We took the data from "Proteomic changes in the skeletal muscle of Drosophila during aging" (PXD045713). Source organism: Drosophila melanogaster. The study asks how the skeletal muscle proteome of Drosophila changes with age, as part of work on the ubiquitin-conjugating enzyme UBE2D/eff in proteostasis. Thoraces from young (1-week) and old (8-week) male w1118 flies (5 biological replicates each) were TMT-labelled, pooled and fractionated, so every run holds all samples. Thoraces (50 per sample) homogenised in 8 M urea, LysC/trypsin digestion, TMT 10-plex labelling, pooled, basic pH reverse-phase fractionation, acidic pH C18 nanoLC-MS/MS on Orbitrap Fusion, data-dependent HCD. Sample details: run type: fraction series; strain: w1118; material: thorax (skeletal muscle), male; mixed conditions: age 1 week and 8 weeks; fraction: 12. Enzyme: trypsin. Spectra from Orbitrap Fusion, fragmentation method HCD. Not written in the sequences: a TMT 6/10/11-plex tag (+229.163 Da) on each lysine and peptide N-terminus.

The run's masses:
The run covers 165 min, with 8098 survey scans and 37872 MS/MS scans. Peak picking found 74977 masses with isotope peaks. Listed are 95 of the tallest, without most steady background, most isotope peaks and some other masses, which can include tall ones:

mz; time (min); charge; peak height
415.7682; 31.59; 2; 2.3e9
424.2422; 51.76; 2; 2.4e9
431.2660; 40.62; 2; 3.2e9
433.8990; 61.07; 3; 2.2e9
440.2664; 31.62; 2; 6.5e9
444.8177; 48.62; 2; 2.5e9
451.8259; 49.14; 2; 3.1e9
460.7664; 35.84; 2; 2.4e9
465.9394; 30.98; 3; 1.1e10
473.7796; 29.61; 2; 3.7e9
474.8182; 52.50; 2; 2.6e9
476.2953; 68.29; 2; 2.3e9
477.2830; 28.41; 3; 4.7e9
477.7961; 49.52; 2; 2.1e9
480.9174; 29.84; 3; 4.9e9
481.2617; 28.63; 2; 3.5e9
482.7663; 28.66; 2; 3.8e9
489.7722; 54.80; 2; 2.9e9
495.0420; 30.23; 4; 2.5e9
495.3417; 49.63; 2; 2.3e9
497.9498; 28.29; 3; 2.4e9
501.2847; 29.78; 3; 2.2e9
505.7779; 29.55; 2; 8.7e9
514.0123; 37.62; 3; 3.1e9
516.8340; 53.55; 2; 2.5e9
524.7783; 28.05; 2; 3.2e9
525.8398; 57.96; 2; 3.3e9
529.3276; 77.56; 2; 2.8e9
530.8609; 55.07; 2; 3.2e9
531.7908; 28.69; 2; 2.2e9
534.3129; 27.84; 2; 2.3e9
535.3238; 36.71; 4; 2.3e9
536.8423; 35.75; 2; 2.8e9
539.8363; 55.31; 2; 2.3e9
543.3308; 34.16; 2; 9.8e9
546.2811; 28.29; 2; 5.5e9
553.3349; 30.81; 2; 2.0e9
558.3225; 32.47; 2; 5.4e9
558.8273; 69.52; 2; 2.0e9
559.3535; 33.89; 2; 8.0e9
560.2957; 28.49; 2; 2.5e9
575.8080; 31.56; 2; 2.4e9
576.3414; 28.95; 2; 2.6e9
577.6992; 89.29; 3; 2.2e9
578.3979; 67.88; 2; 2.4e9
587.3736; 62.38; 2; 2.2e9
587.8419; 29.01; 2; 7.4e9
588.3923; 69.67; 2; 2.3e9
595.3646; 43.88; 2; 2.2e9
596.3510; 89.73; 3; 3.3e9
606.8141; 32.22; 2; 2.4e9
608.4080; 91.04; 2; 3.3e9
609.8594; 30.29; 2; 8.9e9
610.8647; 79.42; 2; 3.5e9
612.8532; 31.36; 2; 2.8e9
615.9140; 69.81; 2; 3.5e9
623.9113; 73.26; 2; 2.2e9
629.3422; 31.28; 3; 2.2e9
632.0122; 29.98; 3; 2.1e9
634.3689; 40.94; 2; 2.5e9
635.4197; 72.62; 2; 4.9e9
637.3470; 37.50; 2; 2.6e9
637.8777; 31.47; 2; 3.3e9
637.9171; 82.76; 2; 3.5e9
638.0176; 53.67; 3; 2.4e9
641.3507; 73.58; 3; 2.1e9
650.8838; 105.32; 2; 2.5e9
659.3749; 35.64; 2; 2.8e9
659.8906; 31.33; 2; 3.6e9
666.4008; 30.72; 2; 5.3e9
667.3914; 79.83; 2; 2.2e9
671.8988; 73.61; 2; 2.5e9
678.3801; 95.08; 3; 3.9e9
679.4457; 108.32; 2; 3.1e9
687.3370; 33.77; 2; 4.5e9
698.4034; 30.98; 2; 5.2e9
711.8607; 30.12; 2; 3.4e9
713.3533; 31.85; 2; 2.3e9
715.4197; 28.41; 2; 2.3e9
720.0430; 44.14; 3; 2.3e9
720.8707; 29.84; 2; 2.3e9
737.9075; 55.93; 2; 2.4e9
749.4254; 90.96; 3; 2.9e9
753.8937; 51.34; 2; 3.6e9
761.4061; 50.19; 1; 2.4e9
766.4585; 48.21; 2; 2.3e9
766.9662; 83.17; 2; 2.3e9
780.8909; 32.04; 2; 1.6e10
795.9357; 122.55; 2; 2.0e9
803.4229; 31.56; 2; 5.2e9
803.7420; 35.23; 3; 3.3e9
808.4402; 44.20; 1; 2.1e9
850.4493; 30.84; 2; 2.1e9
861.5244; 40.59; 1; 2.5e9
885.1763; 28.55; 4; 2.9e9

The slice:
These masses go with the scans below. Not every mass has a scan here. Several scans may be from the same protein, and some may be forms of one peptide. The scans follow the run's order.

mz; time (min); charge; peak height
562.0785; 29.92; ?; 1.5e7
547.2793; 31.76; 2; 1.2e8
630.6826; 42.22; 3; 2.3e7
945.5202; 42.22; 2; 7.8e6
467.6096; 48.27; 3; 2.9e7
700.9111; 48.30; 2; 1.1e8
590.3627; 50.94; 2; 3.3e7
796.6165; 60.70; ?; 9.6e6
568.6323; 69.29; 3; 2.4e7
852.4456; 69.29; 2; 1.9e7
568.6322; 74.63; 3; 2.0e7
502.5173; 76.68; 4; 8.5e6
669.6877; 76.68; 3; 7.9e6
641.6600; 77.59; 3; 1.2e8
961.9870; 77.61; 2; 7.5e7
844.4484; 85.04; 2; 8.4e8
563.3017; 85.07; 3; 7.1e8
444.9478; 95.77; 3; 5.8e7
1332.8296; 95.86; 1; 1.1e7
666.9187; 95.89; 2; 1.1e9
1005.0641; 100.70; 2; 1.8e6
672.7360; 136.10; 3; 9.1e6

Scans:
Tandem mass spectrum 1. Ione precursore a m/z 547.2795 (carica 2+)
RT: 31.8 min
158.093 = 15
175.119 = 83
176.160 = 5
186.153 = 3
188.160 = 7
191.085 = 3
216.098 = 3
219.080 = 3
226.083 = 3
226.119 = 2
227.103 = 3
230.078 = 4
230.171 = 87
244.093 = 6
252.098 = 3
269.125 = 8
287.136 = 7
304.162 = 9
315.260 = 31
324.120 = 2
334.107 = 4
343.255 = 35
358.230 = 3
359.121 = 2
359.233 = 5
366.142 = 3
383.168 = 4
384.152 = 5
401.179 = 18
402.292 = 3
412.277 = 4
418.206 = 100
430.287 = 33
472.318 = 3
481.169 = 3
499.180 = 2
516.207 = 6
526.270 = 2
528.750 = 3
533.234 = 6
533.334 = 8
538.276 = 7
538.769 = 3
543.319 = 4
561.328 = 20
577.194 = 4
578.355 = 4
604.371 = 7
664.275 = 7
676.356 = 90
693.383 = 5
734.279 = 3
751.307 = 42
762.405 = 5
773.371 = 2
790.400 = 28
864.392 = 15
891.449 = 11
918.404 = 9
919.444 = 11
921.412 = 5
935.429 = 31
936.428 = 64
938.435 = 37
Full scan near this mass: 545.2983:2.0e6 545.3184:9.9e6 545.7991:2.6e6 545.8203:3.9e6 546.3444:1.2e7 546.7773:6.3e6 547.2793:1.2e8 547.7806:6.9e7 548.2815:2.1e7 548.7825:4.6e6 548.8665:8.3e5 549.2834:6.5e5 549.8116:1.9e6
Labelled peaks:
m/z 175.12: y1
m/z 304.16: y2
m/z 418.21: y3
m/z 533.23: y4
m/z 664.28: y5
m/z 751.31: y6
m/z 343.26: b1
m/z 430.29: b2
m/z 561.33: b3
m/z 676.36: b4
m/z 790.40: b5
m/z 919.44: b6
m/z 158.09: y1-NH3
m/z 287.14: y2-NH3
m/z 401.18: y3-NH3
m/z 516.21: y4-NH3
m/z 734.28: y6-NH3
m/z 412.28: b2-H2O
m/z 543.32: b3-H2O
m/z 773.37: b5-NH3
m/z 315.26: a1
m/z 402.29: a2
m/z 533.33: a3
m/z 762.41: a5
m/z 891.45: a6
m/z 538.28: precursor-H2O(2+)
m/z 538.77: precursor-NH3(2+)
m/z 191.09: internal-SM-CO
m/z 216.10: internal-NE-CO
m/z 219.08: internal-SM
m/z 226.08: internal-NE-H2O
m/z 230.08: internal-DN
m/z 244.09: internal-NE
m/z 334.11: internal-SMD
m/z 359.12: internal-DNE
m/z 230.17: whole tag
Sequence: ISMDNER
Estimated confidence: confident
Other contenders: -
From: Isocitrate dehydrogenase [NADP] (Idh, B7Z0E0)

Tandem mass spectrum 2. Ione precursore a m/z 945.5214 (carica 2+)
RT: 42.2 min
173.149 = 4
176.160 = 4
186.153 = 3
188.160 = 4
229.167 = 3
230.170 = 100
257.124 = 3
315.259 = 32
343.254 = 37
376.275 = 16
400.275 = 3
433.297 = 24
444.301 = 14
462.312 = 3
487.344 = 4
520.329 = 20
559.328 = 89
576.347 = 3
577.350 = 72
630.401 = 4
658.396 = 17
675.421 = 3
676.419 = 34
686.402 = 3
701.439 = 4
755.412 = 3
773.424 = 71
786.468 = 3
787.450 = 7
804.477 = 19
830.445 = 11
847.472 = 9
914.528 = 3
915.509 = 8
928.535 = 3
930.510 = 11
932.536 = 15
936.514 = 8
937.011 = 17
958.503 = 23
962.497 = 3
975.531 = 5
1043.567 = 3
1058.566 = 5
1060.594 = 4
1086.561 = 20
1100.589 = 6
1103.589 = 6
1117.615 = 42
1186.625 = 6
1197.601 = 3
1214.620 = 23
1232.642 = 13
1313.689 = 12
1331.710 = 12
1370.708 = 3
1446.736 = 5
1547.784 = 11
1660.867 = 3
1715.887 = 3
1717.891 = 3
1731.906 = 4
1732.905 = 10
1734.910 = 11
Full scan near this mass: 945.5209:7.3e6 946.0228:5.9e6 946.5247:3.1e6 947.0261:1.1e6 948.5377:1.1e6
Labelled peaks:
m/z 376.28: y1
m/z 433.30: y2
m/z 520.33: y3
m/z 577.35: y4
m/z 676.42: y5
m/z 804.48: y6
m/z 932.54: y7
m/z 1060.59: y8
m/z 1117.62: y9
m/z 1232.64: y10
m/z 1331.71: y11
m/z 1446.74: y12
m/z 1547.78: y13
m/z 343.25: b1
m/z 444.30: b2
m/z 559.33: b3
m/z 658.40: b4
m/z 773.42: b5
m/z 830.45: b6
m/z 958.50: b7
m/z 1086.56: b8
m/z 1214.62: b9
m/z 1313.69: b10
m/z 1370.71: b11
m/z 786.47: y6-H2O
m/z 787.45: y6-NH3
m/z 914.53: y7-H2O
m/z 915.51: y7-NH3
m/z 1043.57: y8-NH3
m/z 1100.59: y9-NH3
m/z 755.41: b5-H2O
m/z 1197.60: b9-NH3
m/z 315.26: a1
m/z 630.40: a4
m/z 930.51: a7
m/z 1058.57: a8
m/z 1186.63: a9
m/z 936.51: precursor-H2O(2+)
m/z 937.01: precursor-NH3(2+)
m/z 257.12: internal-QQ
m/z 230.17: whole tag
Sequence: ITDVDGQQQVGSGK
Estimated confidence: confident
Other contenders: -
From: Protein still life, isoform SIF type 1 (sif, P91621)

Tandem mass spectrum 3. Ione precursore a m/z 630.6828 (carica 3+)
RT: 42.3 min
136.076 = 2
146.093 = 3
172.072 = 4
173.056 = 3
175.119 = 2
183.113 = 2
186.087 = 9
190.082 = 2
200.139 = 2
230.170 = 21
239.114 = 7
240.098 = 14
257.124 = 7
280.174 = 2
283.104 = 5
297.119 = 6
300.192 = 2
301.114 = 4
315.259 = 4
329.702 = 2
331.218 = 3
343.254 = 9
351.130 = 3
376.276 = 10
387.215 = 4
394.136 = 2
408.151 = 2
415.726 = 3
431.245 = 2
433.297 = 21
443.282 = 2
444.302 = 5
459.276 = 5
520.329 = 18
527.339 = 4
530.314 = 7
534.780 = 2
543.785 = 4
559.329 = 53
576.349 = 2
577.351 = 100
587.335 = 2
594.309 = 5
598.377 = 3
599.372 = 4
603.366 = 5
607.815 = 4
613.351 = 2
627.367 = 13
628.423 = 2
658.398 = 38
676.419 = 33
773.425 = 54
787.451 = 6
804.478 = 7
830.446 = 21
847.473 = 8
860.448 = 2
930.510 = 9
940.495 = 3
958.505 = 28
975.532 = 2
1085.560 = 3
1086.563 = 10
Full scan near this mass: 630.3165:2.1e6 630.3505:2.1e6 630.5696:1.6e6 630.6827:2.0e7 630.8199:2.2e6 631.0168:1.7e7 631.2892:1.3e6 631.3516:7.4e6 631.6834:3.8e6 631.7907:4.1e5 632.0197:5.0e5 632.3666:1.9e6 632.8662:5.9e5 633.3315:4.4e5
Same neutral mass as scan 2, in a different charge state and at about the same time. The peaks in common include that scan's b7, b8, y1, y2, y3, y4, y5 and y6.
Labelled peaks:
m/z 376.28: y1
m/z 433.30: y2
m/z 520.33: y3
m/z 577.35: y4
m/z 676.42: y5
m/z 804.48: y6
m/z 343.25: b1
m/z 444.30: b2
m/z 559.33: b3
m/z 658.40: b4
m/z 773.43: b5
m/z 830.45: b6
m/z 958.51: b7
m/z 1086.56: b8
m/z 280.17: y4-H2O(2+)
m/z 787.45: y6-NH3
m/z 607.82: y10-H2O(2+)
m/z 940.50: b7-H2O
m/z 315.26: a1
m/z 930.51: a7
m/z 173.06: internal-DG
m/z 186.09: internal-GQ
m/z 257.12: internal-QQ
m/z 301.11: internal-DGQ
m/z 230.17: whole tag
Sequence: ITDVDGQQQVGSGK
Estimated confidence: confident
Other contenders: -
From: Protein still life, isoform SIF type 1 (sif, P91621)

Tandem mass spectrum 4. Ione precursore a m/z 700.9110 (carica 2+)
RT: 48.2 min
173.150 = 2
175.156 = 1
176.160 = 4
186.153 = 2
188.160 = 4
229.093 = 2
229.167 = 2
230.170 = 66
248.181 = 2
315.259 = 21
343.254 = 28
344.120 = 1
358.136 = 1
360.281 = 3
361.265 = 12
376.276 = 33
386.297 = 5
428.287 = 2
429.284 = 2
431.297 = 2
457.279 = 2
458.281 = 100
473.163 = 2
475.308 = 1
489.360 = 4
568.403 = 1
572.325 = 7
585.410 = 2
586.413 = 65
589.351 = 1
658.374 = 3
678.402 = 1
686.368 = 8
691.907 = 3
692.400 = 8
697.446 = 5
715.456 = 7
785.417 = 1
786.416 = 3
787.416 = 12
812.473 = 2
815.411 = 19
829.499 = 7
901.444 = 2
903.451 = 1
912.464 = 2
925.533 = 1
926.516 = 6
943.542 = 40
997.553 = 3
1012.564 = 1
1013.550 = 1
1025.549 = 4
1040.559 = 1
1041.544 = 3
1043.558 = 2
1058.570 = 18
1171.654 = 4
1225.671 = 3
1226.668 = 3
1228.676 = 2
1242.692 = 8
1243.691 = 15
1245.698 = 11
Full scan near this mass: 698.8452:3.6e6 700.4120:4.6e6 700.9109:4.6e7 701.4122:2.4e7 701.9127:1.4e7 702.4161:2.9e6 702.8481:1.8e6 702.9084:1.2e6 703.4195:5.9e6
Labelled peaks:
m/z 376.28: y1
m/z 489.36: y2
m/z 586.41: y3
m/z 715.46: y4
m/z 829.50: y5
m/z 943.54: y6
m/z 1058.57: y7
m/z 343.25: b1
m/z 458.28: b2
m/z 572.33: b3
m/z 686.37: b4
m/z 815.41: b5
m/z 912.46: b6
m/z 1025.55: b7
m/z 568.40: y3-H2O
m/z 697.45: y4-H2O
m/z 812.47: y5-NH3
m/z 925.53: y6-H2O
m/z 926.52: y6-NH3
m/z 1040.56: y7-H2O
m/z 1041.54: y7-NH3
m/z 315.26: a1
m/z 658.37: a4
m/z 787.42: a5
m/z 997.55: a7
m/z 691.91: precursor-H2O(2+)
m/z 692.40: precursor-NH3(2+)
m/z 229.09: internal-NN
m/z 344.12: internal-DNN
m/z 358.14: internal-NNE
m/z 473.16: internal-DNNE
m/z 230.17: whole tag
Sequence: LDNNEPLK
Estimated confidence: confident
Other contenders: -
From: Isocitrate dehydrogenase [NADP] (Idh, B7Z0E0)

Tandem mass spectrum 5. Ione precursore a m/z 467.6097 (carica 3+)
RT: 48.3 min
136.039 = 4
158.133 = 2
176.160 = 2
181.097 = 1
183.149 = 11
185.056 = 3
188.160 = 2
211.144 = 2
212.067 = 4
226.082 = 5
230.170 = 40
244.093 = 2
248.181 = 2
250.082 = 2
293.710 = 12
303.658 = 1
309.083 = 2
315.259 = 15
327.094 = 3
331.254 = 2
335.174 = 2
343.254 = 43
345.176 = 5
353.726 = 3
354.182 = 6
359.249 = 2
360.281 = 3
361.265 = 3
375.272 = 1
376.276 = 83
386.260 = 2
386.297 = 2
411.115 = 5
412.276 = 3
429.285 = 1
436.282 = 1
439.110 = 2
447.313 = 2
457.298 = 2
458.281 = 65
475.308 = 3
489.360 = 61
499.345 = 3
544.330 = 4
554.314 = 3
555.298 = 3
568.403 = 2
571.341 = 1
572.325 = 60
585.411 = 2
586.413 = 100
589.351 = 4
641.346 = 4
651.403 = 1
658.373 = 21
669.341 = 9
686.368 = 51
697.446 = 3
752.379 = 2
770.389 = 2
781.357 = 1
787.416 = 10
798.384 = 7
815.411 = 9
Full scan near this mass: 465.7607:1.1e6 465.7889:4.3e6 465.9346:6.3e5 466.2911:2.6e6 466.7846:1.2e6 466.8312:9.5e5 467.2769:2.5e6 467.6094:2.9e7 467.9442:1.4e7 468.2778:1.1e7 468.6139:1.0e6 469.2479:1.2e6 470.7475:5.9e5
The same neutral mass as scan 4, at another charge and at about the same time. Shared peaks include scan 4's b1, b2, b3, b4, b5, y1, y2 and y3.
Labelled peaks:
m/z 376.28: y1
m/z 489.36: y2
m/z 586.41: y3
m/z 293.71: y3(2+)
m/z 343.25: b1
m/z 458.28: b2
m/z 572.33: b3
m/z 686.37: b4
m/z 815.41: b5
m/z 359.25: y1-NH3
m/z 568.40: y3-H2O
m/z 697.45: y4-H2O
m/z 554.31: b3-H2O
m/z 555.30: b3-NH3
m/z 669.34: b4-NH3
m/z 798.38: b5-NH3
m/z 315.26: a1
m/z 544.33: a3
m/z 658.37: a4
m/z 787.42: a5
m/z 183.15: internal-PL-CO
m/z 211.14: internal-PL
m/z 226.08: internal-NE-H2O
m/z 244.09: internal-NE
m/z 230.17: whole tag
Sequence: LDNNEPLK
Estimated confidence: confident
Other contenders: -
From: Isocitrate dehydrogenase [NADP] (Idh, B7Z0E0)

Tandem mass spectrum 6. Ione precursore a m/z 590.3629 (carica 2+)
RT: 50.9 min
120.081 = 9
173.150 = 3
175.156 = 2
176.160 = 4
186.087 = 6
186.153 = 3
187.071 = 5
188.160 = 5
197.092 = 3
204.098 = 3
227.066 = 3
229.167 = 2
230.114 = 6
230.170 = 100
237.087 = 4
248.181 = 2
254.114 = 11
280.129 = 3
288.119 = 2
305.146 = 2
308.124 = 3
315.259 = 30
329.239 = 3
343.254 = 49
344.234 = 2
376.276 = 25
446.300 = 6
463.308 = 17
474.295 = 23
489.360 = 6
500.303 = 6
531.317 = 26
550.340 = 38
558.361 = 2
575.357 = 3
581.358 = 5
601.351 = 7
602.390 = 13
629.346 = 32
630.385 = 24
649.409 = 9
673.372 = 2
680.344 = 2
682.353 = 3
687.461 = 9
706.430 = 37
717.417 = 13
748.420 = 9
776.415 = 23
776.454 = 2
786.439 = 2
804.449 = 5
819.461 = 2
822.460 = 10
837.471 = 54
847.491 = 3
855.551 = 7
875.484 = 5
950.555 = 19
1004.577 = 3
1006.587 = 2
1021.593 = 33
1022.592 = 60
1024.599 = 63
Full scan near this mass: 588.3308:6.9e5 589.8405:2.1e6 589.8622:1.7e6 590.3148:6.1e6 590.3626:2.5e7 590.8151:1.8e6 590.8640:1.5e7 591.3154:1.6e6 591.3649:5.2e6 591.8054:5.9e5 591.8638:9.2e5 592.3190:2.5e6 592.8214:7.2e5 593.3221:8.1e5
Labelled peaks:
m/z 376.28: y1
m/z 463.31: y2
m/z 550.34: y3
m/z 649.41: y4
m/z 706.43: y5
m/z 837.47: y6
m/z 343.25: b1
m/z 474.30: b2
m/z 531.32: b3
m/z 630.39: b4
m/z 717.42: b5
m/z 804.45: b6
m/z 819.46: y6-H2O
m/z 786.44: b6-H2O
m/z 315.26: a1
m/z 446.30: a2
m/z 602.39: a4
m/z 776.45: a6
m/z 581.36: precursor-H2O(2+)
m/z 230.17: whole tag
Sequence: LMGVSSK
Estimated confidence: confident
Other contenders: -
From: Protein still life, isoform SIF type 1 (sif, P91621)

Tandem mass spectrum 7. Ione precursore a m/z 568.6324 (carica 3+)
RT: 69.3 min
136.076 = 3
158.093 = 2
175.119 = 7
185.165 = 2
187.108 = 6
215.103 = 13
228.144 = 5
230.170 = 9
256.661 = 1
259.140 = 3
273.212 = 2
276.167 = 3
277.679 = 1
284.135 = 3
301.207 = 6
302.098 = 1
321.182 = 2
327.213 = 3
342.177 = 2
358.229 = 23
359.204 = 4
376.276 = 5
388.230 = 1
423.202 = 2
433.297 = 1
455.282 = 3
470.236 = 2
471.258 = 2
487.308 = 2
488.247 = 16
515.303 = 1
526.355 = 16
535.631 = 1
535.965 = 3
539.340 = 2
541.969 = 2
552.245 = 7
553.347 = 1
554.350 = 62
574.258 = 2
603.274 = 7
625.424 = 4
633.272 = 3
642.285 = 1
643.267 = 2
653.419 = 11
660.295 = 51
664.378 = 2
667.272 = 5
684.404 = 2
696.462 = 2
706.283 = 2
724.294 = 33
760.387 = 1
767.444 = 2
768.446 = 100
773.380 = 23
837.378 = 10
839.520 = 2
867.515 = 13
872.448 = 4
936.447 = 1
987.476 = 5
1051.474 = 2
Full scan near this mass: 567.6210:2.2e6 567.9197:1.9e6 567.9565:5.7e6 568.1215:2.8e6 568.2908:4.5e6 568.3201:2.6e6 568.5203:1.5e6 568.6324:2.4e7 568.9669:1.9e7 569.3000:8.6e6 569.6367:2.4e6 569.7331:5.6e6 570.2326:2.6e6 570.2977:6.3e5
Labelled peaks:
m/z 175.12: y1
m/z 276.17: y2
m/z 423.20: y3
m/z 552.25: y4
m/z 667.27: y5
m/z 724.29: y6
m/z 837.38: y7
m/z 936.45: y8
m/z 1051.47: y9
m/z 301.21: b1
m/z 358.23: b2
m/z 455.28: b3
m/z 554.35: b4
m/z 653.42: b5
m/z 768.45: b6
m/z 867.52: b7
m/z 158.09: y1-NH3
m/z 259.14: y2-NH3
m/z 359.20: y3-CH4SO
m/z 488.25: y4-CH4SO
m/z 603.27: y5-CH4SO
m/z 660.30: y6-CH4SO
m/z 706.28: y6-H2O
m/z 773.38: y7-CH4SO
m/z 872.45: y8-CH4SO
m/z 987.48: y9-CH4SO
m/z 273.21: a1
m/z 526.36: a4
m/z 625.42: a5
m/z 839.52: a7
m/z 187.11: internal-VD-CO
m/z 215.10: internal-VD
m/z 302.10: internal-GDE
m/z 230.17: whole tag
Sequence: AGPVVDVLGDEM[+15.9949]TR
Estimated confidence: confident
Other contenders: -
From: Isocitrate dehydrogenase [NADP] (Idh, B7Z0E0)

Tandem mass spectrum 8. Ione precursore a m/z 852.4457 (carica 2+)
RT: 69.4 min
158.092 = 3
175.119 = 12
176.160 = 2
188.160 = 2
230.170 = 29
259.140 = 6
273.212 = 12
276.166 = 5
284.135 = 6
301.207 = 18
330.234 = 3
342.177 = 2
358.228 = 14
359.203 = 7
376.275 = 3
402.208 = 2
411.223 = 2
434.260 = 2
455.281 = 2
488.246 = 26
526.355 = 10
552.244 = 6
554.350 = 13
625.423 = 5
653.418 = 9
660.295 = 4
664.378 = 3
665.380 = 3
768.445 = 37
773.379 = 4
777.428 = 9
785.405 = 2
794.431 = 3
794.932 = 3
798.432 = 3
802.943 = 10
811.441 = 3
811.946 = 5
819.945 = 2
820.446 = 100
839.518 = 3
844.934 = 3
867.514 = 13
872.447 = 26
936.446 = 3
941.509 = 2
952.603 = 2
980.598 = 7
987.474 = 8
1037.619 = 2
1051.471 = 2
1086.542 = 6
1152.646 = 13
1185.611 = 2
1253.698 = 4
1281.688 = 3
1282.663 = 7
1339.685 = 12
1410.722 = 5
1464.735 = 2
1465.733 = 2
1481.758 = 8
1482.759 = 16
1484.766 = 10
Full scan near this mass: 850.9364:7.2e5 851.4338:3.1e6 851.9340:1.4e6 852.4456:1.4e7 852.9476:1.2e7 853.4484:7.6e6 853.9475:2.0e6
The same neutral mass as scan 7, in a different charge state and at about the same time. Shared peaks include scan 7's b5, b6, b7, y1, y2, y4, y8 and y9.
Labelled peaks:
m/z 175.12: y1
m/z 276.17: y2
m/z 552.24: y4
m/z 936.45: y8
m/z 1051.47: y9
m/z 301.21: b1
m/z 358.23: b2
m/z 455.28: b3
m/z 554.35: b4
m/z 653.42: b5
m/z 768.45: b6
m/z 867.51: b7
m/z 980.60: b8
m/z 1037.62: b9
m/z 1152.65: b10
m/z 1281.69: b11
m/z 158.09: y1-NH3
m/z 259.14: y2-NH3
m/z 359.20: y3-CH4SO
m/z 488.25: y4-CH4SO
m/z 660.30: y6-CH4SO
m/z 773.38: y7-CH4SO
m/z 872.45: y8-CH4SO
m/z 987.47: y9-CH4SO
m/z 1086.54: y10-CH4SO
m/z 1185.61: y11-CH4SO
m/z 1282.66: y12-CH4SO
m/z 1339.69: y13-CH4SO
m/z 1410.72: b12-H2O
m/z 273.21: a1
m/z 330.23: a2
m/z 526.36: a4
m/z 625.42: a5
m/z 839.52: a7
m/z 952.60: a8
m/z 1253.70: a11
m/z 820.45: precursor-CH4SO(2+)
m/z 411.22: internal-PVVD
m/z 230.17: whole tag
Sequence: AGPVVDVLGDEM[+15.9949]TR
Estimated confidence: confident
Other contenders: -
From: Isocitrate dehydrogenase [NADP] (Idh, B7Z0E0)

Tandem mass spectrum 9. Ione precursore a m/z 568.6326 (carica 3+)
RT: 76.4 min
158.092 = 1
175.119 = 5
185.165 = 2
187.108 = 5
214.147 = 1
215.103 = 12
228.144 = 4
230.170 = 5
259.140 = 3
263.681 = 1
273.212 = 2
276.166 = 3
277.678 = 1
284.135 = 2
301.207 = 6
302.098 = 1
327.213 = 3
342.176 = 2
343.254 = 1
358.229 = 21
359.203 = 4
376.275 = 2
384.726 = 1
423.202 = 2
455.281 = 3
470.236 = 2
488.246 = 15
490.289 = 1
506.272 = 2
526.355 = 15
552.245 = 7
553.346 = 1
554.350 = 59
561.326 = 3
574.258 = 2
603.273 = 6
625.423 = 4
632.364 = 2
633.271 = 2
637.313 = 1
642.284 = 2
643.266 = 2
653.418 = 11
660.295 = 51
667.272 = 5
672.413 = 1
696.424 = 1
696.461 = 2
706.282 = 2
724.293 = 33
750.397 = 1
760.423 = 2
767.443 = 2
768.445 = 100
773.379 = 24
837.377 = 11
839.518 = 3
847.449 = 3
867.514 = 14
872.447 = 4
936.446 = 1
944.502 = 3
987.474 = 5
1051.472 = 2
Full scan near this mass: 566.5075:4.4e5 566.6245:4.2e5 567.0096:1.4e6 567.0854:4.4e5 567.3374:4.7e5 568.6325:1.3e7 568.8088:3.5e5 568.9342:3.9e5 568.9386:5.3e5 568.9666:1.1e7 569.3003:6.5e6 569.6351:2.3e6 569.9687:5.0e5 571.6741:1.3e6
The same precursor as scan 7, but 7 min later. The peaks in common include that scan's y2, y3, y4, y5, y6, y7, y8 and y9.
Labelled peaks:
m/z 175.12: y1
m/z 276.17: y2
m/z 423.20: y3
m/z 552.25: y4
m/z 667.27: y5
m/z 724.29: y6
m/z 837.38: y7
m/z 936.45: y8
m/z 1051.47: y9
m/z 301.21: b1
m/z 358.23: b2
m/z 455.28: b3
m/z 554.35: b4
m/z 653.42: b5
m/z 768.45: b6
m/z 867.51: b7
m/z 158.09: y1-NH3
m/z 259.14: y2-NH3
m/z 359.20: y3-CH4SO
m/z 488.25: y4-CH4SO
m/z 603.27: y5-CH4SO
m/z 660.30: y6-CH4SO
m/z 706.28: y6-H2O
m/z 773.38: y7-CH4SO
m/z 872.45: y8-CH4SO
m/z 987.47: y9-CH4SO
m/z 273.21: a1
m/z 526.36: a4
m/z 625.42: a5
m/z 839.52: a7
m/z 187.11: internal-VD-CO
m/z 215.10: internal-VD
m/z 302.10: internal-GDE
m/z 230.17: whole tag
Sequence: AGPVVDVLGDEM[+15.9949]TR
Estimated confidence: confident
Other contenders: -
From: Isocitrate dehydrogenase [NADP] (Idh, B7Z0E0)

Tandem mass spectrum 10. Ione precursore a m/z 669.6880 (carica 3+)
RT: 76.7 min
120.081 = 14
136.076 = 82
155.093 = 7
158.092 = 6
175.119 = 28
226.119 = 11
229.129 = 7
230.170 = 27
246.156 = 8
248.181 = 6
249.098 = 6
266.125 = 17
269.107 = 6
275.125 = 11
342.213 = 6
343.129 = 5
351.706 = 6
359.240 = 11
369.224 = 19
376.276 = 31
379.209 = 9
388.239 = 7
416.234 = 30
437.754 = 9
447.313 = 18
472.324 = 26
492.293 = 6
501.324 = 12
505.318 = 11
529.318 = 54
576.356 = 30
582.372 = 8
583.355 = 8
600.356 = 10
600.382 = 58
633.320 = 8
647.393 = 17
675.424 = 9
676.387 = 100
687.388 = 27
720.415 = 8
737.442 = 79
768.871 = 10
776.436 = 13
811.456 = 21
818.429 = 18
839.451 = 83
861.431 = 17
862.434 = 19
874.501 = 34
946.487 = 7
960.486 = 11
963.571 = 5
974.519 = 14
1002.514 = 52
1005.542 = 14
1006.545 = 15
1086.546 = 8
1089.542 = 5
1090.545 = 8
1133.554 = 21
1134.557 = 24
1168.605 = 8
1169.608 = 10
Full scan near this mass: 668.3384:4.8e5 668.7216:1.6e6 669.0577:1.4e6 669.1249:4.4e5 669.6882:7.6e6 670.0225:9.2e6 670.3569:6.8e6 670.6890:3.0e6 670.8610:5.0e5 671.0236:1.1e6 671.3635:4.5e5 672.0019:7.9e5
Labelled peaks:
m/z 175.12: y1
m/z 246.16: y2
m/z 359.24: y3
m/z 472.32: y4
m/z 600.38: y5
m/z 737.44: y6
m/z 369.22: y6(2+)
m/z 874.50: y7
m/z 437.75: y7(2+)
m/z 1005.54: y8
m/z 1168.61: y9
m/z 416.23: b2
m/z 529.32: b3
m/z 676.39: b4
m/z 839.45: b5
m/z 1002.51: b6
m/z 1133.55: b7
m/z 158.09: y1-NH3
m/z 229.13: y2-NH3
m/z 342.21: y3-NH3
m/z 583.36: y5-NH3
m/z 720.42: y6-NH3
m/z 388.24: a2
m/z 501.32: a3
m/z 811.46: a5
m/z 974.52: a6
m/z 266.13: internal-HQ
m/z 269.11: internal-MH
m/z 275.13: internal-HH
m/z 379.21: internal-HQI
m/z 492.29: internal-HQIL
m/z 120.08: immonium F
m/z 136.08: immonium Y
m/z 230.17: whole tag
m/z 1006.55: y8+i
m/z 1134.56: b7+i
m/z 1169.61: y9+i
Sequence: GELFYYMHHQILAR
Estimated confidence: confident
Other contenders: -
From: tyrosinase (Q27598)

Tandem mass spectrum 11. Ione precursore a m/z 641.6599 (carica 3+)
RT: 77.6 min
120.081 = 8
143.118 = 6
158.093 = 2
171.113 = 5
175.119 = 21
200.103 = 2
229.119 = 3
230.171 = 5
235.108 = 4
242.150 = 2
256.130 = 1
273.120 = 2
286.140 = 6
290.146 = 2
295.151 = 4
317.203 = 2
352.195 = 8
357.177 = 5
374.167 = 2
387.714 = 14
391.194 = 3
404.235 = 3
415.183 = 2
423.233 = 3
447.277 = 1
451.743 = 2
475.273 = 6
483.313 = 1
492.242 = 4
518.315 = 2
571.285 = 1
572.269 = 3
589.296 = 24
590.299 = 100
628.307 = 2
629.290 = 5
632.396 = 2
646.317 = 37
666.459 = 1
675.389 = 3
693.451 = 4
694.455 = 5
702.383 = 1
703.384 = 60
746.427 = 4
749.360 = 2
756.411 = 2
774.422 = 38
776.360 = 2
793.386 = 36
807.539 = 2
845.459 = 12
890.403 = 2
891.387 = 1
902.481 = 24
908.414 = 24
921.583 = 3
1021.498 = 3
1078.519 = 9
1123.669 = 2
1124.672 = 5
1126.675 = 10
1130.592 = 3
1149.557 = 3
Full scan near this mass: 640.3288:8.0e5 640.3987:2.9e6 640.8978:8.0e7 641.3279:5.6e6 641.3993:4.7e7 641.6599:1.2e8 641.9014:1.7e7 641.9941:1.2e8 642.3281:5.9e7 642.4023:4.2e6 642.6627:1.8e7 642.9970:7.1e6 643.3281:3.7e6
Labelled peaks:
m/z 175.12: y1
m/z 290.15: y2
m/z 391.19: y3
m/z 492.24: y4
m/z 589.30: y5
m/z 295.15: y5(2+)
m/z 646.32: y6
m/z 793.39: y7
m/z 908.41: y8
m/z 1021.50: y9
m/z 1078.52: y10
m/z 1149.56: y11
m/z 317.20: b1
m/z 404.24: b2
m/z 475.27: b3
m/z 590.30: b4
m/z 703.38: b5
m/z 774.42: b6
m/z 845.46: b7
m/z 902.48: b8
m/z 1130.59: b10
m/z 158.09: y1-NH3
m/z 273.12: y2-NH3
m/z 374.17: y3-NH3
m/z 571.29: y5-H2O
m/z 572.27: y5-NH3
m/z 628.31: y6-H2O
m/z 629.29: y6-NH3
m/z 776.36: y7-NH3
m/z 890.40: y8-H2O
m/z 891.39: y8-NH3
m/z 756.41: b6-H2O
m/z 447.28: a3
m/z 675.39: a5
m/z 746.43: a6
m/z 143.12: internal-GL-CO
m/z 171.11: internal-GL
m/z 200.10: internal-AAG
m/z 229.12: internal-DL
m/z 242.15: internal-AGL
m/z 256.13: internal-GPT
m/z 286.14: internal-GLD
m/z 357.18: internal-AGLD
m/z 415.18: internal-PTTD
m/z 120.08: immonium F
m/z 230.17: whole tag
Sequence: SSADLAAGLDFGPTTDR
Estimated confidence: confident
Other contenders: -
From: tyrosinase (Q27598)

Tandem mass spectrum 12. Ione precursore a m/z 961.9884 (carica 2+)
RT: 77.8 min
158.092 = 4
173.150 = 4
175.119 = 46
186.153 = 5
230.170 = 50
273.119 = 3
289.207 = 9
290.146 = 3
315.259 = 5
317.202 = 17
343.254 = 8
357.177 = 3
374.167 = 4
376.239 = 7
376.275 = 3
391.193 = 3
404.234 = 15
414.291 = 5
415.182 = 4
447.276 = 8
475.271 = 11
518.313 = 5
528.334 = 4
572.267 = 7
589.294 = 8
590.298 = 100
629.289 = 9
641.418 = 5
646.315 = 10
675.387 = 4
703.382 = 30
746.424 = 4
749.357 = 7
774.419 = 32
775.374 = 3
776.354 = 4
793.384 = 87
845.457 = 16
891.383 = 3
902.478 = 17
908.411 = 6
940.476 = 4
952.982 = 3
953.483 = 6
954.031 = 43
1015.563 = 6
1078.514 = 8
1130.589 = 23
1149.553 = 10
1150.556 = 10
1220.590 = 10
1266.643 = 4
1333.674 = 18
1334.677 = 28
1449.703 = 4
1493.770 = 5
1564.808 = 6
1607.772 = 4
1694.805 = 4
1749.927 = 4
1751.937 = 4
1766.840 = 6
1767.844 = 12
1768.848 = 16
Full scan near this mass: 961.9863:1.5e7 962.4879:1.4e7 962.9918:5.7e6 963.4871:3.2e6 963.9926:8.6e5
The same neutral mass as scan 11, at another charge and at about the same time. Shared peaks include that scan's y2, y3, y5, y6, y7, y8, y10 and y11.
Labelled peaks:
m/z 175.12: y1
m/z 290.15: y2
m/z 391.19: y3
m/z 589.29: y5
m/z 646.32: y6
m/z 793.38: y7
m/z 908.41: y8
m/z 1078.51: y10
m/z 1149.55: y11
m/z 1220.59: y12
m/z 1333.67: y13
m/z 317.20: b1
m/z 404.23: b2
m/z 475.27: b3
m/z 590.30: b4
m/z 703.38: b5
m/z 774.42: b6
m/z 845.46: b7
m/z 902.48: b8
m/z 1015.56: b9
m/z 1130.59: b10
m/z 1334.68: b12
m/z 158.09: y1-NH3
m/z 273.12: y2-NH3
m/z 374.17: y3-NH3
m/z 572.27: y5-NH3
m/z 629.29: y6-NH3
m/z 775.37: y7-H2O
m/z 776.35: y7-NH3
m/z 891.38: y8-NH3
m/z 289.21: a1
m/z 376.24: a2
m/z 447.28: a3
m/z 675.39: a5
m/z 746.42: a6
m/z 952.98: precursor-H2O(2+)
m/z 357.18: internal-AGLD
m/z 415.18: internal-PTTD
m/z 230.17: whole tag
m/z 953.48: precursor-H2O(2+)+i
m/z 1150.56: y11+i
Sequence: SSADLAAGLDFGPTTDR
Estimated confidence: confident
Other contenders: -
From: tyrosinase (Q27598)

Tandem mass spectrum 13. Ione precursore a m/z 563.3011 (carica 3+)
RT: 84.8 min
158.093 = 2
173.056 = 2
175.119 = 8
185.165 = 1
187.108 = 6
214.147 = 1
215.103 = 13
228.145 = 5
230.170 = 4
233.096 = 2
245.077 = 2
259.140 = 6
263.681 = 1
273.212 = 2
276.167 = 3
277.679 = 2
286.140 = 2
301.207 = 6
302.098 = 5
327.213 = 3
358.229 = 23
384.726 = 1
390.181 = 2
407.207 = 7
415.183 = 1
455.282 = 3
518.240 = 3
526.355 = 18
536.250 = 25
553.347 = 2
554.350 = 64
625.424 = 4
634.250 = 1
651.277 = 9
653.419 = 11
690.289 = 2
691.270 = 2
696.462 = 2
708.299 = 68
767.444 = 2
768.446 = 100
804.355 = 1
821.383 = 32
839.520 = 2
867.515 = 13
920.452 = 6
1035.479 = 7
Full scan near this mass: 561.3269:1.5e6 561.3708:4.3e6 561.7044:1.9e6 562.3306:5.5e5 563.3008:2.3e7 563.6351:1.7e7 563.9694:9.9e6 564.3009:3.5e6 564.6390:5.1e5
Against scan 7, the neutral mass is about 15.99 Da lighter. Shared peaks include scan 7's b2, b3, b4, b5, b6, b7, y1 and y2. Shifted by that mass: scan 7's y3 to 407.21, y4 to 536.25, y5 to 651.28, y6 to 708.30, y7 to 821.38.
Labelled peaks:
m/z 175.12: y1
m/z 276.17: y2
m/z 407.21: y3
m/z 536.25: y4
m/z 651.28: y5
m/z 708.30: y6
m/z 821.38: y7
m/z 920.45: y8
m/z 1035.48: y9
m/z 518.24: y9(2+)
m/z 301.21: b1
m/z 358.23: b2
m/z 455.28: b3
m/z 554.35: b4
m/z 653.42: b5
m/z 768.45: b6
m/z 867.52: b7
m/z 158.09: y1-NH3
m/z 259.14: y2-NH3
m/z 390.18: y3-NH3
m/z 634.25: y5-NH3
m/z 690.29: y6-H2O
m/z 691.27: y6-NH3
m/z 804.36: y7-NH3
m/z 273.21: a1
m/z 526.36: a4
m/z 625.42: a5
m/z 839.52: a7
m/z 173.06: internal-GD
m/z 187.11: internal-VD-CO
m/z 215.10: internal-VD
m/z 233.10: internal-MT
m/z 245.08: internal-DE
m/z 286.14: internal-LGD
m/z 302.10: internal-GDE
m/z 415.18: internal-LGDE
m/z 230.17: whole tag
Sequence: AGPVVDVLGDEMTR
Estimated confidence: confident
Other contenders: -
From: Isocitrate dehydrogenase [NADP] (Idh, B7Z0E0)

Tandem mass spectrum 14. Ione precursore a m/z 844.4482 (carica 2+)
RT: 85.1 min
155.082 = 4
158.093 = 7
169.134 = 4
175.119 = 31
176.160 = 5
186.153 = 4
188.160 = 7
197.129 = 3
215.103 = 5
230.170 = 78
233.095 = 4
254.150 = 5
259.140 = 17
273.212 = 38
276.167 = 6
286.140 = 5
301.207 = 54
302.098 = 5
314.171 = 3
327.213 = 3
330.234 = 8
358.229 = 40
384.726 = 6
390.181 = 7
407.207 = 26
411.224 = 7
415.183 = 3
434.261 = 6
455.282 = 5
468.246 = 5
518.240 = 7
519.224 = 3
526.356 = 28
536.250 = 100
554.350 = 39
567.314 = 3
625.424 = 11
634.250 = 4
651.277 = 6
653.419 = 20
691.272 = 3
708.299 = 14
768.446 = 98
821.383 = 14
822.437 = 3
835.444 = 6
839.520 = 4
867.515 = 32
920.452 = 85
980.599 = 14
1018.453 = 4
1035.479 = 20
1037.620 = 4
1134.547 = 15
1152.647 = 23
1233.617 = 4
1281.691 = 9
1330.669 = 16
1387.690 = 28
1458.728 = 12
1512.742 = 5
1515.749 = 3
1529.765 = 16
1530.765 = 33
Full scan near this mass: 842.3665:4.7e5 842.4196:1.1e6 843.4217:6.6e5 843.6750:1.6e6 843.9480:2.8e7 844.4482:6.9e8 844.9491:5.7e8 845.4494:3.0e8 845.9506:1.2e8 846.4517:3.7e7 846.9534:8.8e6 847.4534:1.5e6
The same neutral mass as scan 13, at another charge and at about the same time. Recurring here: that scan's y3, y4, y5, y6, y7, y8, y9 and y9(2+).
Labelled peaks:
m/z 175.12: y1
m/z 276.17: y2
m/z 407.21: y3
m/z 536.25: y4
m/z 651.28: y5
m/z 708.30: y6
m/z 821.38: y7
m/z 920.45: y8
m/z 1035.48: y9
m/z 518.24: y9(2+)
m/z 1134.55: y10
m/z 1233.62: y11
m/z 1330.67: y12
m/z 1387.69: y13
m/z 301.21: b1
m/z 358.23: b2
m/z 455.28: b3
m/z 554.35: b4
m/z 653.42: b5
m/z 768.45: b6
m/z 867.52: b7
m/z 980.60: b8
m/z 1037.62: b9
m/z 1152.65: b10
m/z 1281.69: b11
m/z 158.09: y1-NH3
m/z 259.14: y2-NH3
m/z 390.18: y3-NH3
m/z 519.22: y4-NH3
m/z 634.25: y5-NH3
m/z 691.27: y6-NH3
m/z 1018.45: y9-NH3
m/z 273.21: a1
m/z 330.23: a2
m/z 526.36: a4
m/z 625.42: a5
m/z 839.52: a7
m/z 835.44: precursor-H2O(2+)
m/z 155.08: internal-GP
m/z 169.13: internal-PV-CO
m/z 197.13: internal-PV
m/z 215.10: internal-VD
m/z 233.10: internal-MT
m/z 254.15: internal-GPV
m/z 286.14: internal-LGD
m/z 302.10: internal-GDE
m/z 314.17: internal-VVD
m/z 411.22: internal-PVVD
m/z 415.18: internal-LGDE
m/z 230.17: whole tag
Sequence: AGPVVDVLGDEMTR
Estimated confidence: confident
Other contenders: -
From: Isocitrate dehydrogenase [NADP] (Idh, B7Z0E0)

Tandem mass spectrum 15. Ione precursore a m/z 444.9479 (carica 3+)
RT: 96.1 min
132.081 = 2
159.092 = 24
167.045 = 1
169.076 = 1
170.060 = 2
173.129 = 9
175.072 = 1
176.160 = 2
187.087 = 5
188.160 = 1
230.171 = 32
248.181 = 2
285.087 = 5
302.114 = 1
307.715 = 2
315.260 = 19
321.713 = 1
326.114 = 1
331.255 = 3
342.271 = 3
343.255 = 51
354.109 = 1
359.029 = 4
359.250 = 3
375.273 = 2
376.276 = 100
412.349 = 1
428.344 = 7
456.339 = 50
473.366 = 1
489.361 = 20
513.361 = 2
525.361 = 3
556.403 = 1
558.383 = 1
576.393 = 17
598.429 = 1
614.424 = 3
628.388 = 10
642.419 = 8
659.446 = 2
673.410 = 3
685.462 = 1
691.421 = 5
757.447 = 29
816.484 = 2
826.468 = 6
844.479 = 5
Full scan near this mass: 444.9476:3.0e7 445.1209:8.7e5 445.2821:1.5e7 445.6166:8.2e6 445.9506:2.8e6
Labelled peaks:
m/z 376.28: y1
m/z 489.36: y2
m/z 576.39: y3
m/z 691.42: y4
m/z 343.26: b1
m/z 456.34: b2
m/z 642.42: b3
m/z 757.45: b4
m/z 844.48: b5
m/z 359.25: y1-NH3
m/z 558.38: y3-H2O
m/z 673.41: y4-H2O
m/z 826.47: b5-H2O
m/z 315.26: a1
m/z 428.34: a2
m/z 614.42: a3
m/z 816.48: a5
m/z 302.11: internal-WD
m/z 159.09: immonium W
m/z 230.17: whole tag
Sequence: IIWDSIK
Estimated confidence: confident
Other contenders: -
From: Isocitrate dehydrogenase [NADP] (Idh, B7Z0E0)

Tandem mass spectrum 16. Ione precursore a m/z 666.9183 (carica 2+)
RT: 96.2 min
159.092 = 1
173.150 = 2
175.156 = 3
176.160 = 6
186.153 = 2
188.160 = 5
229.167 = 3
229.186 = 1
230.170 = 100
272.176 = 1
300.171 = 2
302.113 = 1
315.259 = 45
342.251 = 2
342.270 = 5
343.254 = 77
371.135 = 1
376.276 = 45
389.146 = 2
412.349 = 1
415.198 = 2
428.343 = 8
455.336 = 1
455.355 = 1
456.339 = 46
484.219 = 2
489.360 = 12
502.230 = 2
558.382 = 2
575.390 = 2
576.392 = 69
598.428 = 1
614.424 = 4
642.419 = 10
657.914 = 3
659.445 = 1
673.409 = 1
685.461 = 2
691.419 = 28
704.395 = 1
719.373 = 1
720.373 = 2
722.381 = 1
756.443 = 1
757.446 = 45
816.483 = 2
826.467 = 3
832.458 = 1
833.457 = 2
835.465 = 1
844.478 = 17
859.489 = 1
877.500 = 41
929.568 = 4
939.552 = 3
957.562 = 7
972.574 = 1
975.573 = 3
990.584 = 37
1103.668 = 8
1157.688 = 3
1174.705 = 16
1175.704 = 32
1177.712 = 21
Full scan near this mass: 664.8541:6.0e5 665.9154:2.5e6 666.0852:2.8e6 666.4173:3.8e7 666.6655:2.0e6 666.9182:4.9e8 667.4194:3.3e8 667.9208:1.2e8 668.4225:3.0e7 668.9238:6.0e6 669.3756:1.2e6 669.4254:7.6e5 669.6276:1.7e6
The same neutral mass as scan 15, at another charge and at about the same time. Shared peaks include that scan's b2, b3, b4, b5, y1, y2, y3 and y4.
Labelled peaks:
m/z 376.28: y1
m/z 489.36: y2
m/z 576.39: y3
m/z 691.42: y4
m/z 877.50: y5
m/z 990.58: y6
m/z 343.25: b1
m/z 456.34: b2
m/z 642.42: b3
m/z 757.45: b4
m/z 844.48: b5
m/z 957.56: b6
m/z 558.38: y3-H2O
m/z 673.41: y4-H2O
m/z 859.49: y5-H2O
m/z 972.57: y6-H2O
m/z 826.47: b5-H2O
m/z 939.55: b6-H2O
m/z 315.26: a1
m/z 428.34: a2
m/z 614.42: a3
m/z 816.48: a5
m/z 929.57: a6
m/z 657.91: precursor-H2O(2+)
m/z 272.18: internal-IW-CO
m/z 300.17: internal-IW
m/z 302.11: internal-WD
m/z 371.14: internal-WDS-H2O
m/z 389.15: internal-WDS
m/z 415.20: internal-IWD
m/z 502.23: internal-IWDS
m/z 159.09: immonium W
m/z 230.17: whole tag
Sequence: IIWDSIK
Estimated confidence: confident
Other contenders: -
From: Isocitrate dehydrogenase [NADP] (Idh, B7Z0E0)

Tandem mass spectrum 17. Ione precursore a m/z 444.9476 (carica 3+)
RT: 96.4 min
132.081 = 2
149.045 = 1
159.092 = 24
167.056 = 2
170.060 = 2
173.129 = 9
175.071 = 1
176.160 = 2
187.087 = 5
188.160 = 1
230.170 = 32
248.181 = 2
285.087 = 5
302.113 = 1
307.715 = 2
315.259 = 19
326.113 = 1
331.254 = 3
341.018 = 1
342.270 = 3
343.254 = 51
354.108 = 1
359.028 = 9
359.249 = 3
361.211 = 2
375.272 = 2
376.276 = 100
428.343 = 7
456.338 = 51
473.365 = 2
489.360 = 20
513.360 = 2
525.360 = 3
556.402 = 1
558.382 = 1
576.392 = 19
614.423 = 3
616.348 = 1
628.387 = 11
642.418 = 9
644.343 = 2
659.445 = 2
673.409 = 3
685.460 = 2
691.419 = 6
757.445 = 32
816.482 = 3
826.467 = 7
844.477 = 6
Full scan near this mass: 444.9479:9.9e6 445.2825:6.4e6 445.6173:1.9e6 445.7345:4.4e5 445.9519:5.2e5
The same precursor as scan 15 and at about the same time. Shared peaks include that scan's b2, b3, b4, b5, y1, y2, y3 and y4.
Labelled peaks:
m/z 376.28: y1
m/z 489.36: y2
m/z 576.39: y3
m/z 691.42: y4
m/z 343.25: b1
m/z 456.34: b2
m/z 642.42: b3
m/z 757.45: b4
m/z 844.48: b5
m/z 359.25: y1-NH3
m/z 558.38: y3-H2O
m/z 673.41: y4-H2O
m/z 826.47: b5-H2O
m/z 315.26: a1
m/z 428.34: a2
m/z 614.42: a3
m/z 816.48: a5
m/z 302.11: internal-WD
m/z 159.09: immonium W
m/z 230.17: whole tag
Sequence: IIWDSIK
Estimated confidence: confident
Other contenders: -
From: Isocitrate dehydrogenase [NADP] (Idh, B7Z0E0)

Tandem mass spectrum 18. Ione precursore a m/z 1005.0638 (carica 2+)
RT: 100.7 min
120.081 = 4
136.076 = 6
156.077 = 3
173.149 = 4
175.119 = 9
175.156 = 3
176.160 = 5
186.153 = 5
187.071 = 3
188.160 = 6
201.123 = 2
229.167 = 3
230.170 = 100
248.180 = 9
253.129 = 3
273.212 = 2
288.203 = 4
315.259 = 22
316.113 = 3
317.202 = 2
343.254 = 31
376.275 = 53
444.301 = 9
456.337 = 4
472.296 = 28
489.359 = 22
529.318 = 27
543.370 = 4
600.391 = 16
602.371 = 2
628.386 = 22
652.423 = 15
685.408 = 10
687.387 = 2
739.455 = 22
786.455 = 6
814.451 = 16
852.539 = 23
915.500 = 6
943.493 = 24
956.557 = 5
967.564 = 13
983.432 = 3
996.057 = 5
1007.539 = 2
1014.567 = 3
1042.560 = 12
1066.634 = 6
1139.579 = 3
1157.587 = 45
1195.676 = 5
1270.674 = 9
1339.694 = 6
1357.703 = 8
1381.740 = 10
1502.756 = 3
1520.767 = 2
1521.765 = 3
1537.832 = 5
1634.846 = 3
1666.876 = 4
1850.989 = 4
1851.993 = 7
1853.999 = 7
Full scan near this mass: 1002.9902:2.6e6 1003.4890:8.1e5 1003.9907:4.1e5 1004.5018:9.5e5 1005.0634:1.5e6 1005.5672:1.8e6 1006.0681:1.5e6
Labelled peaks:
m/z 376.28: y1
m/z 489.36: y2
m/z 652.42: y3
m/z 739.46: y4
m/z 852.54: y5
m/z 967.56: y6
m/z 1066.63: y7
m/z 1195.68: y8
m/z 1381.74: y10
m/z 1537.83: y12
m/z 1666.88: y13
m/z 343.25: b1
m/z 472.30: b2
m/z 529.32: b3
m/z 628.39: b4
m/z 685.41: b5
m/z 814.45: b6
m/z 943.49: b7
m/z 1042.56: b8
m/z 1157.59: b9
m/z 1270.67: b10
m/z 1357.70: b11
m/z 1520.77: b12
m/z 1139.58: b9-H2O
m/z 1339.69: b11-H2O
m/z 1502.76: b12-H2O
m/z 315.26: a1
m/z 444.30: a2
m/z 600.39: a4
m/z 786.46: a6
m/z 915.50: a7
m/z 1014.57: a8
m/z 996.06: precursor-H2O(2+)
m/z 187.07: internal-EG
m/z 201.12: internal-IS
m/z 316.11: internal-GEE
m/z 136.08: immonium Y
m/z 230.17: whole tag
m/z 1521.77: b12+i
Sequence: LEGVGEEVDISYLK
Estimated confidence: confident
Other contenders: -
From: LD23875p (Dmel\CG10565, Q9VP77)

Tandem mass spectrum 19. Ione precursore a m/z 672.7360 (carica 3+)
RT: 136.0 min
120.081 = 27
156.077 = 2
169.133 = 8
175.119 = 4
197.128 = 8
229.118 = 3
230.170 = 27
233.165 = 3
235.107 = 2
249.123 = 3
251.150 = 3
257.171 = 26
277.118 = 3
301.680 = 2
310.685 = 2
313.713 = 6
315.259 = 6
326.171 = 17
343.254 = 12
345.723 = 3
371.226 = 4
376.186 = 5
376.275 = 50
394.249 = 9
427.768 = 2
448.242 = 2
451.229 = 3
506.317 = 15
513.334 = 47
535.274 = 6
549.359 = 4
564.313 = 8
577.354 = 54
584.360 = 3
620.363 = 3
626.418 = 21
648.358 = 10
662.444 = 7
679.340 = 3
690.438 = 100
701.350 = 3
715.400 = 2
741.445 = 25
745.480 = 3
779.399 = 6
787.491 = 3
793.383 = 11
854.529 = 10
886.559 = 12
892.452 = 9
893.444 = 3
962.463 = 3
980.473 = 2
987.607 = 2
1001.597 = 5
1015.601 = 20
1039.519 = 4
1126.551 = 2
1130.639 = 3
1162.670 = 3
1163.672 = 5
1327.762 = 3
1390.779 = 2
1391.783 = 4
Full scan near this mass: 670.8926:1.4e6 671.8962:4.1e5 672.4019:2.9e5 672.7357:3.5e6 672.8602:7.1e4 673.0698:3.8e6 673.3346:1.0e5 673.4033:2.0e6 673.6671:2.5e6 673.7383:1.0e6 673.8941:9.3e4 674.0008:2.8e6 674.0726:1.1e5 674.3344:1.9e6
Labelled peaks:
m/z 376.28: y1
m/z 513.33: y2
m/z 257.17: y2(2+)
m/z 626.42: y3
m/z 313.71: y3(2+)
m/z 741.45: y4
m/z 371.23: y4(2+)
m/z 854.53: y5
m/z 427.77: y5(2+)
m/z 1001.60: y6
m/z 1130.64: y7
m/z 343.25: b1
m/z 506.32: b2
m/z 577.35: b3
m/z 690.44: b4
m/z 787.49: b5
m/z 886.56: b6
m/z 1015.60: b7
m/z 1162.67: b8
m/z 1390.78: b10
m/z 315.26: a1
m/z 549.36: a3
m/z 662.44: a4
m/z 987.61: a7
m/z 169.13: internal-PV-CO
m/z 197.13: internal-PV
m/z 229.12: internal-VE
m/z 235.11: internal-YA
m/z 249.12: internal-EF-CO
m/z 251.15: internal-LH
m/z 277.12: internal-EF
m/z 326.17: internal-PVE
m/z 376.19: internal-VEF
m/z 701.35: internal-PVEFLD
m/z 120.08: immonium F
m/z 230.17: whole tag
m/z 1391.78: b10+i
Sequence: IYALPVEFLDLHK
Estimated confidence: confident
Other contenders: -
From: Protein arginine N-methyltransferase 7 (Art7, Q9W1V1)
Likely also present: AM[+15.9949]SIMNSFVNDIFER (3+), giving y1 175.12, b2 448.24, y3 451.23, b3 535.27, y4 564.31, b4 648.36, y5 679.34, b5 779.40, y6 793.38, y7 892.45, b6 893.44, b7 980.47, y8 1039.52, y9 1126.55

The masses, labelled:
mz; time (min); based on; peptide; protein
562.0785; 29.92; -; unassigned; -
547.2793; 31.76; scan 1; ISMDNER; Idh
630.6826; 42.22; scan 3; ITDVDGQQQVGSGK; sif
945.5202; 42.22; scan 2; ITDVDGQQQVGSGK; sif
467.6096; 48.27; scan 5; LDNNEPLK; Idh
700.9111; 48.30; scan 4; LDNNEPLK; Idh
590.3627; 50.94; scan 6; LMGVSSK; sif
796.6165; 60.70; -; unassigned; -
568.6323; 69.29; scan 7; AGPVVDVLGDEM[+15.9949]TR; Idh
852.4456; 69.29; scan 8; AGPVVDVLGDEM[+15.9949]TR; Idh
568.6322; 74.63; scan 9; AGPVVDVLGDEM[+15.9949]TR; Idh
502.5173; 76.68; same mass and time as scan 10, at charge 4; GELFYYMHHQILAR; tyrosinase (Q27598)
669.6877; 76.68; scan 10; GELFYYMHHQILAR; tyrosinase (Q27598)
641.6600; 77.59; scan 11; SSADLAAGLDFGPTTDR; tyrosinase (Q27598)
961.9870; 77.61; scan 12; SSADLAAGLDFGPTTDR; tyrosinase (Q27598)
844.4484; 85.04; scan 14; AGPVVDVLGDEMTR; Idh
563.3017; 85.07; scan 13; AGPVVDVLGDEMTR; Idh
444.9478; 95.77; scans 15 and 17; IIWDSIK; Idh
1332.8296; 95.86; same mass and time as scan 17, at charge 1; IIWDSIK; Idh
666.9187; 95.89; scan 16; IIWDSIK; Idh
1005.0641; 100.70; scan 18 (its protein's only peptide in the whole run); LEGVGEEVDISYLK; LD23875p (Q9VP77) (rests on one peptide)
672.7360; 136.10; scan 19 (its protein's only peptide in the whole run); IYALPVEFLDLHK; Art7 (rests on one peptide)

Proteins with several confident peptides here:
- Scans 1, 4, 5, 7, 8, 9, 13, 14, 15, 16 and 17: 4 peptides of Isocitrate dehydrogenase [NADP] (Idh, B7Z0E0). These scans cover residues 41-47, 70-90 and 407-414 of its 479 residues.
- Scans 2, 3 and 6: 2 peptides of Protein still life, isoform SIF type 1 (sif, P91621). These scans cover residues 220-233 and 1712-1718 of its 2072 residues.
- Scans 10, 11 and 12: 2 peptides of tyrosinase (Q27598). These scans cover residues 234-247 and 460-476 of its 690 residues.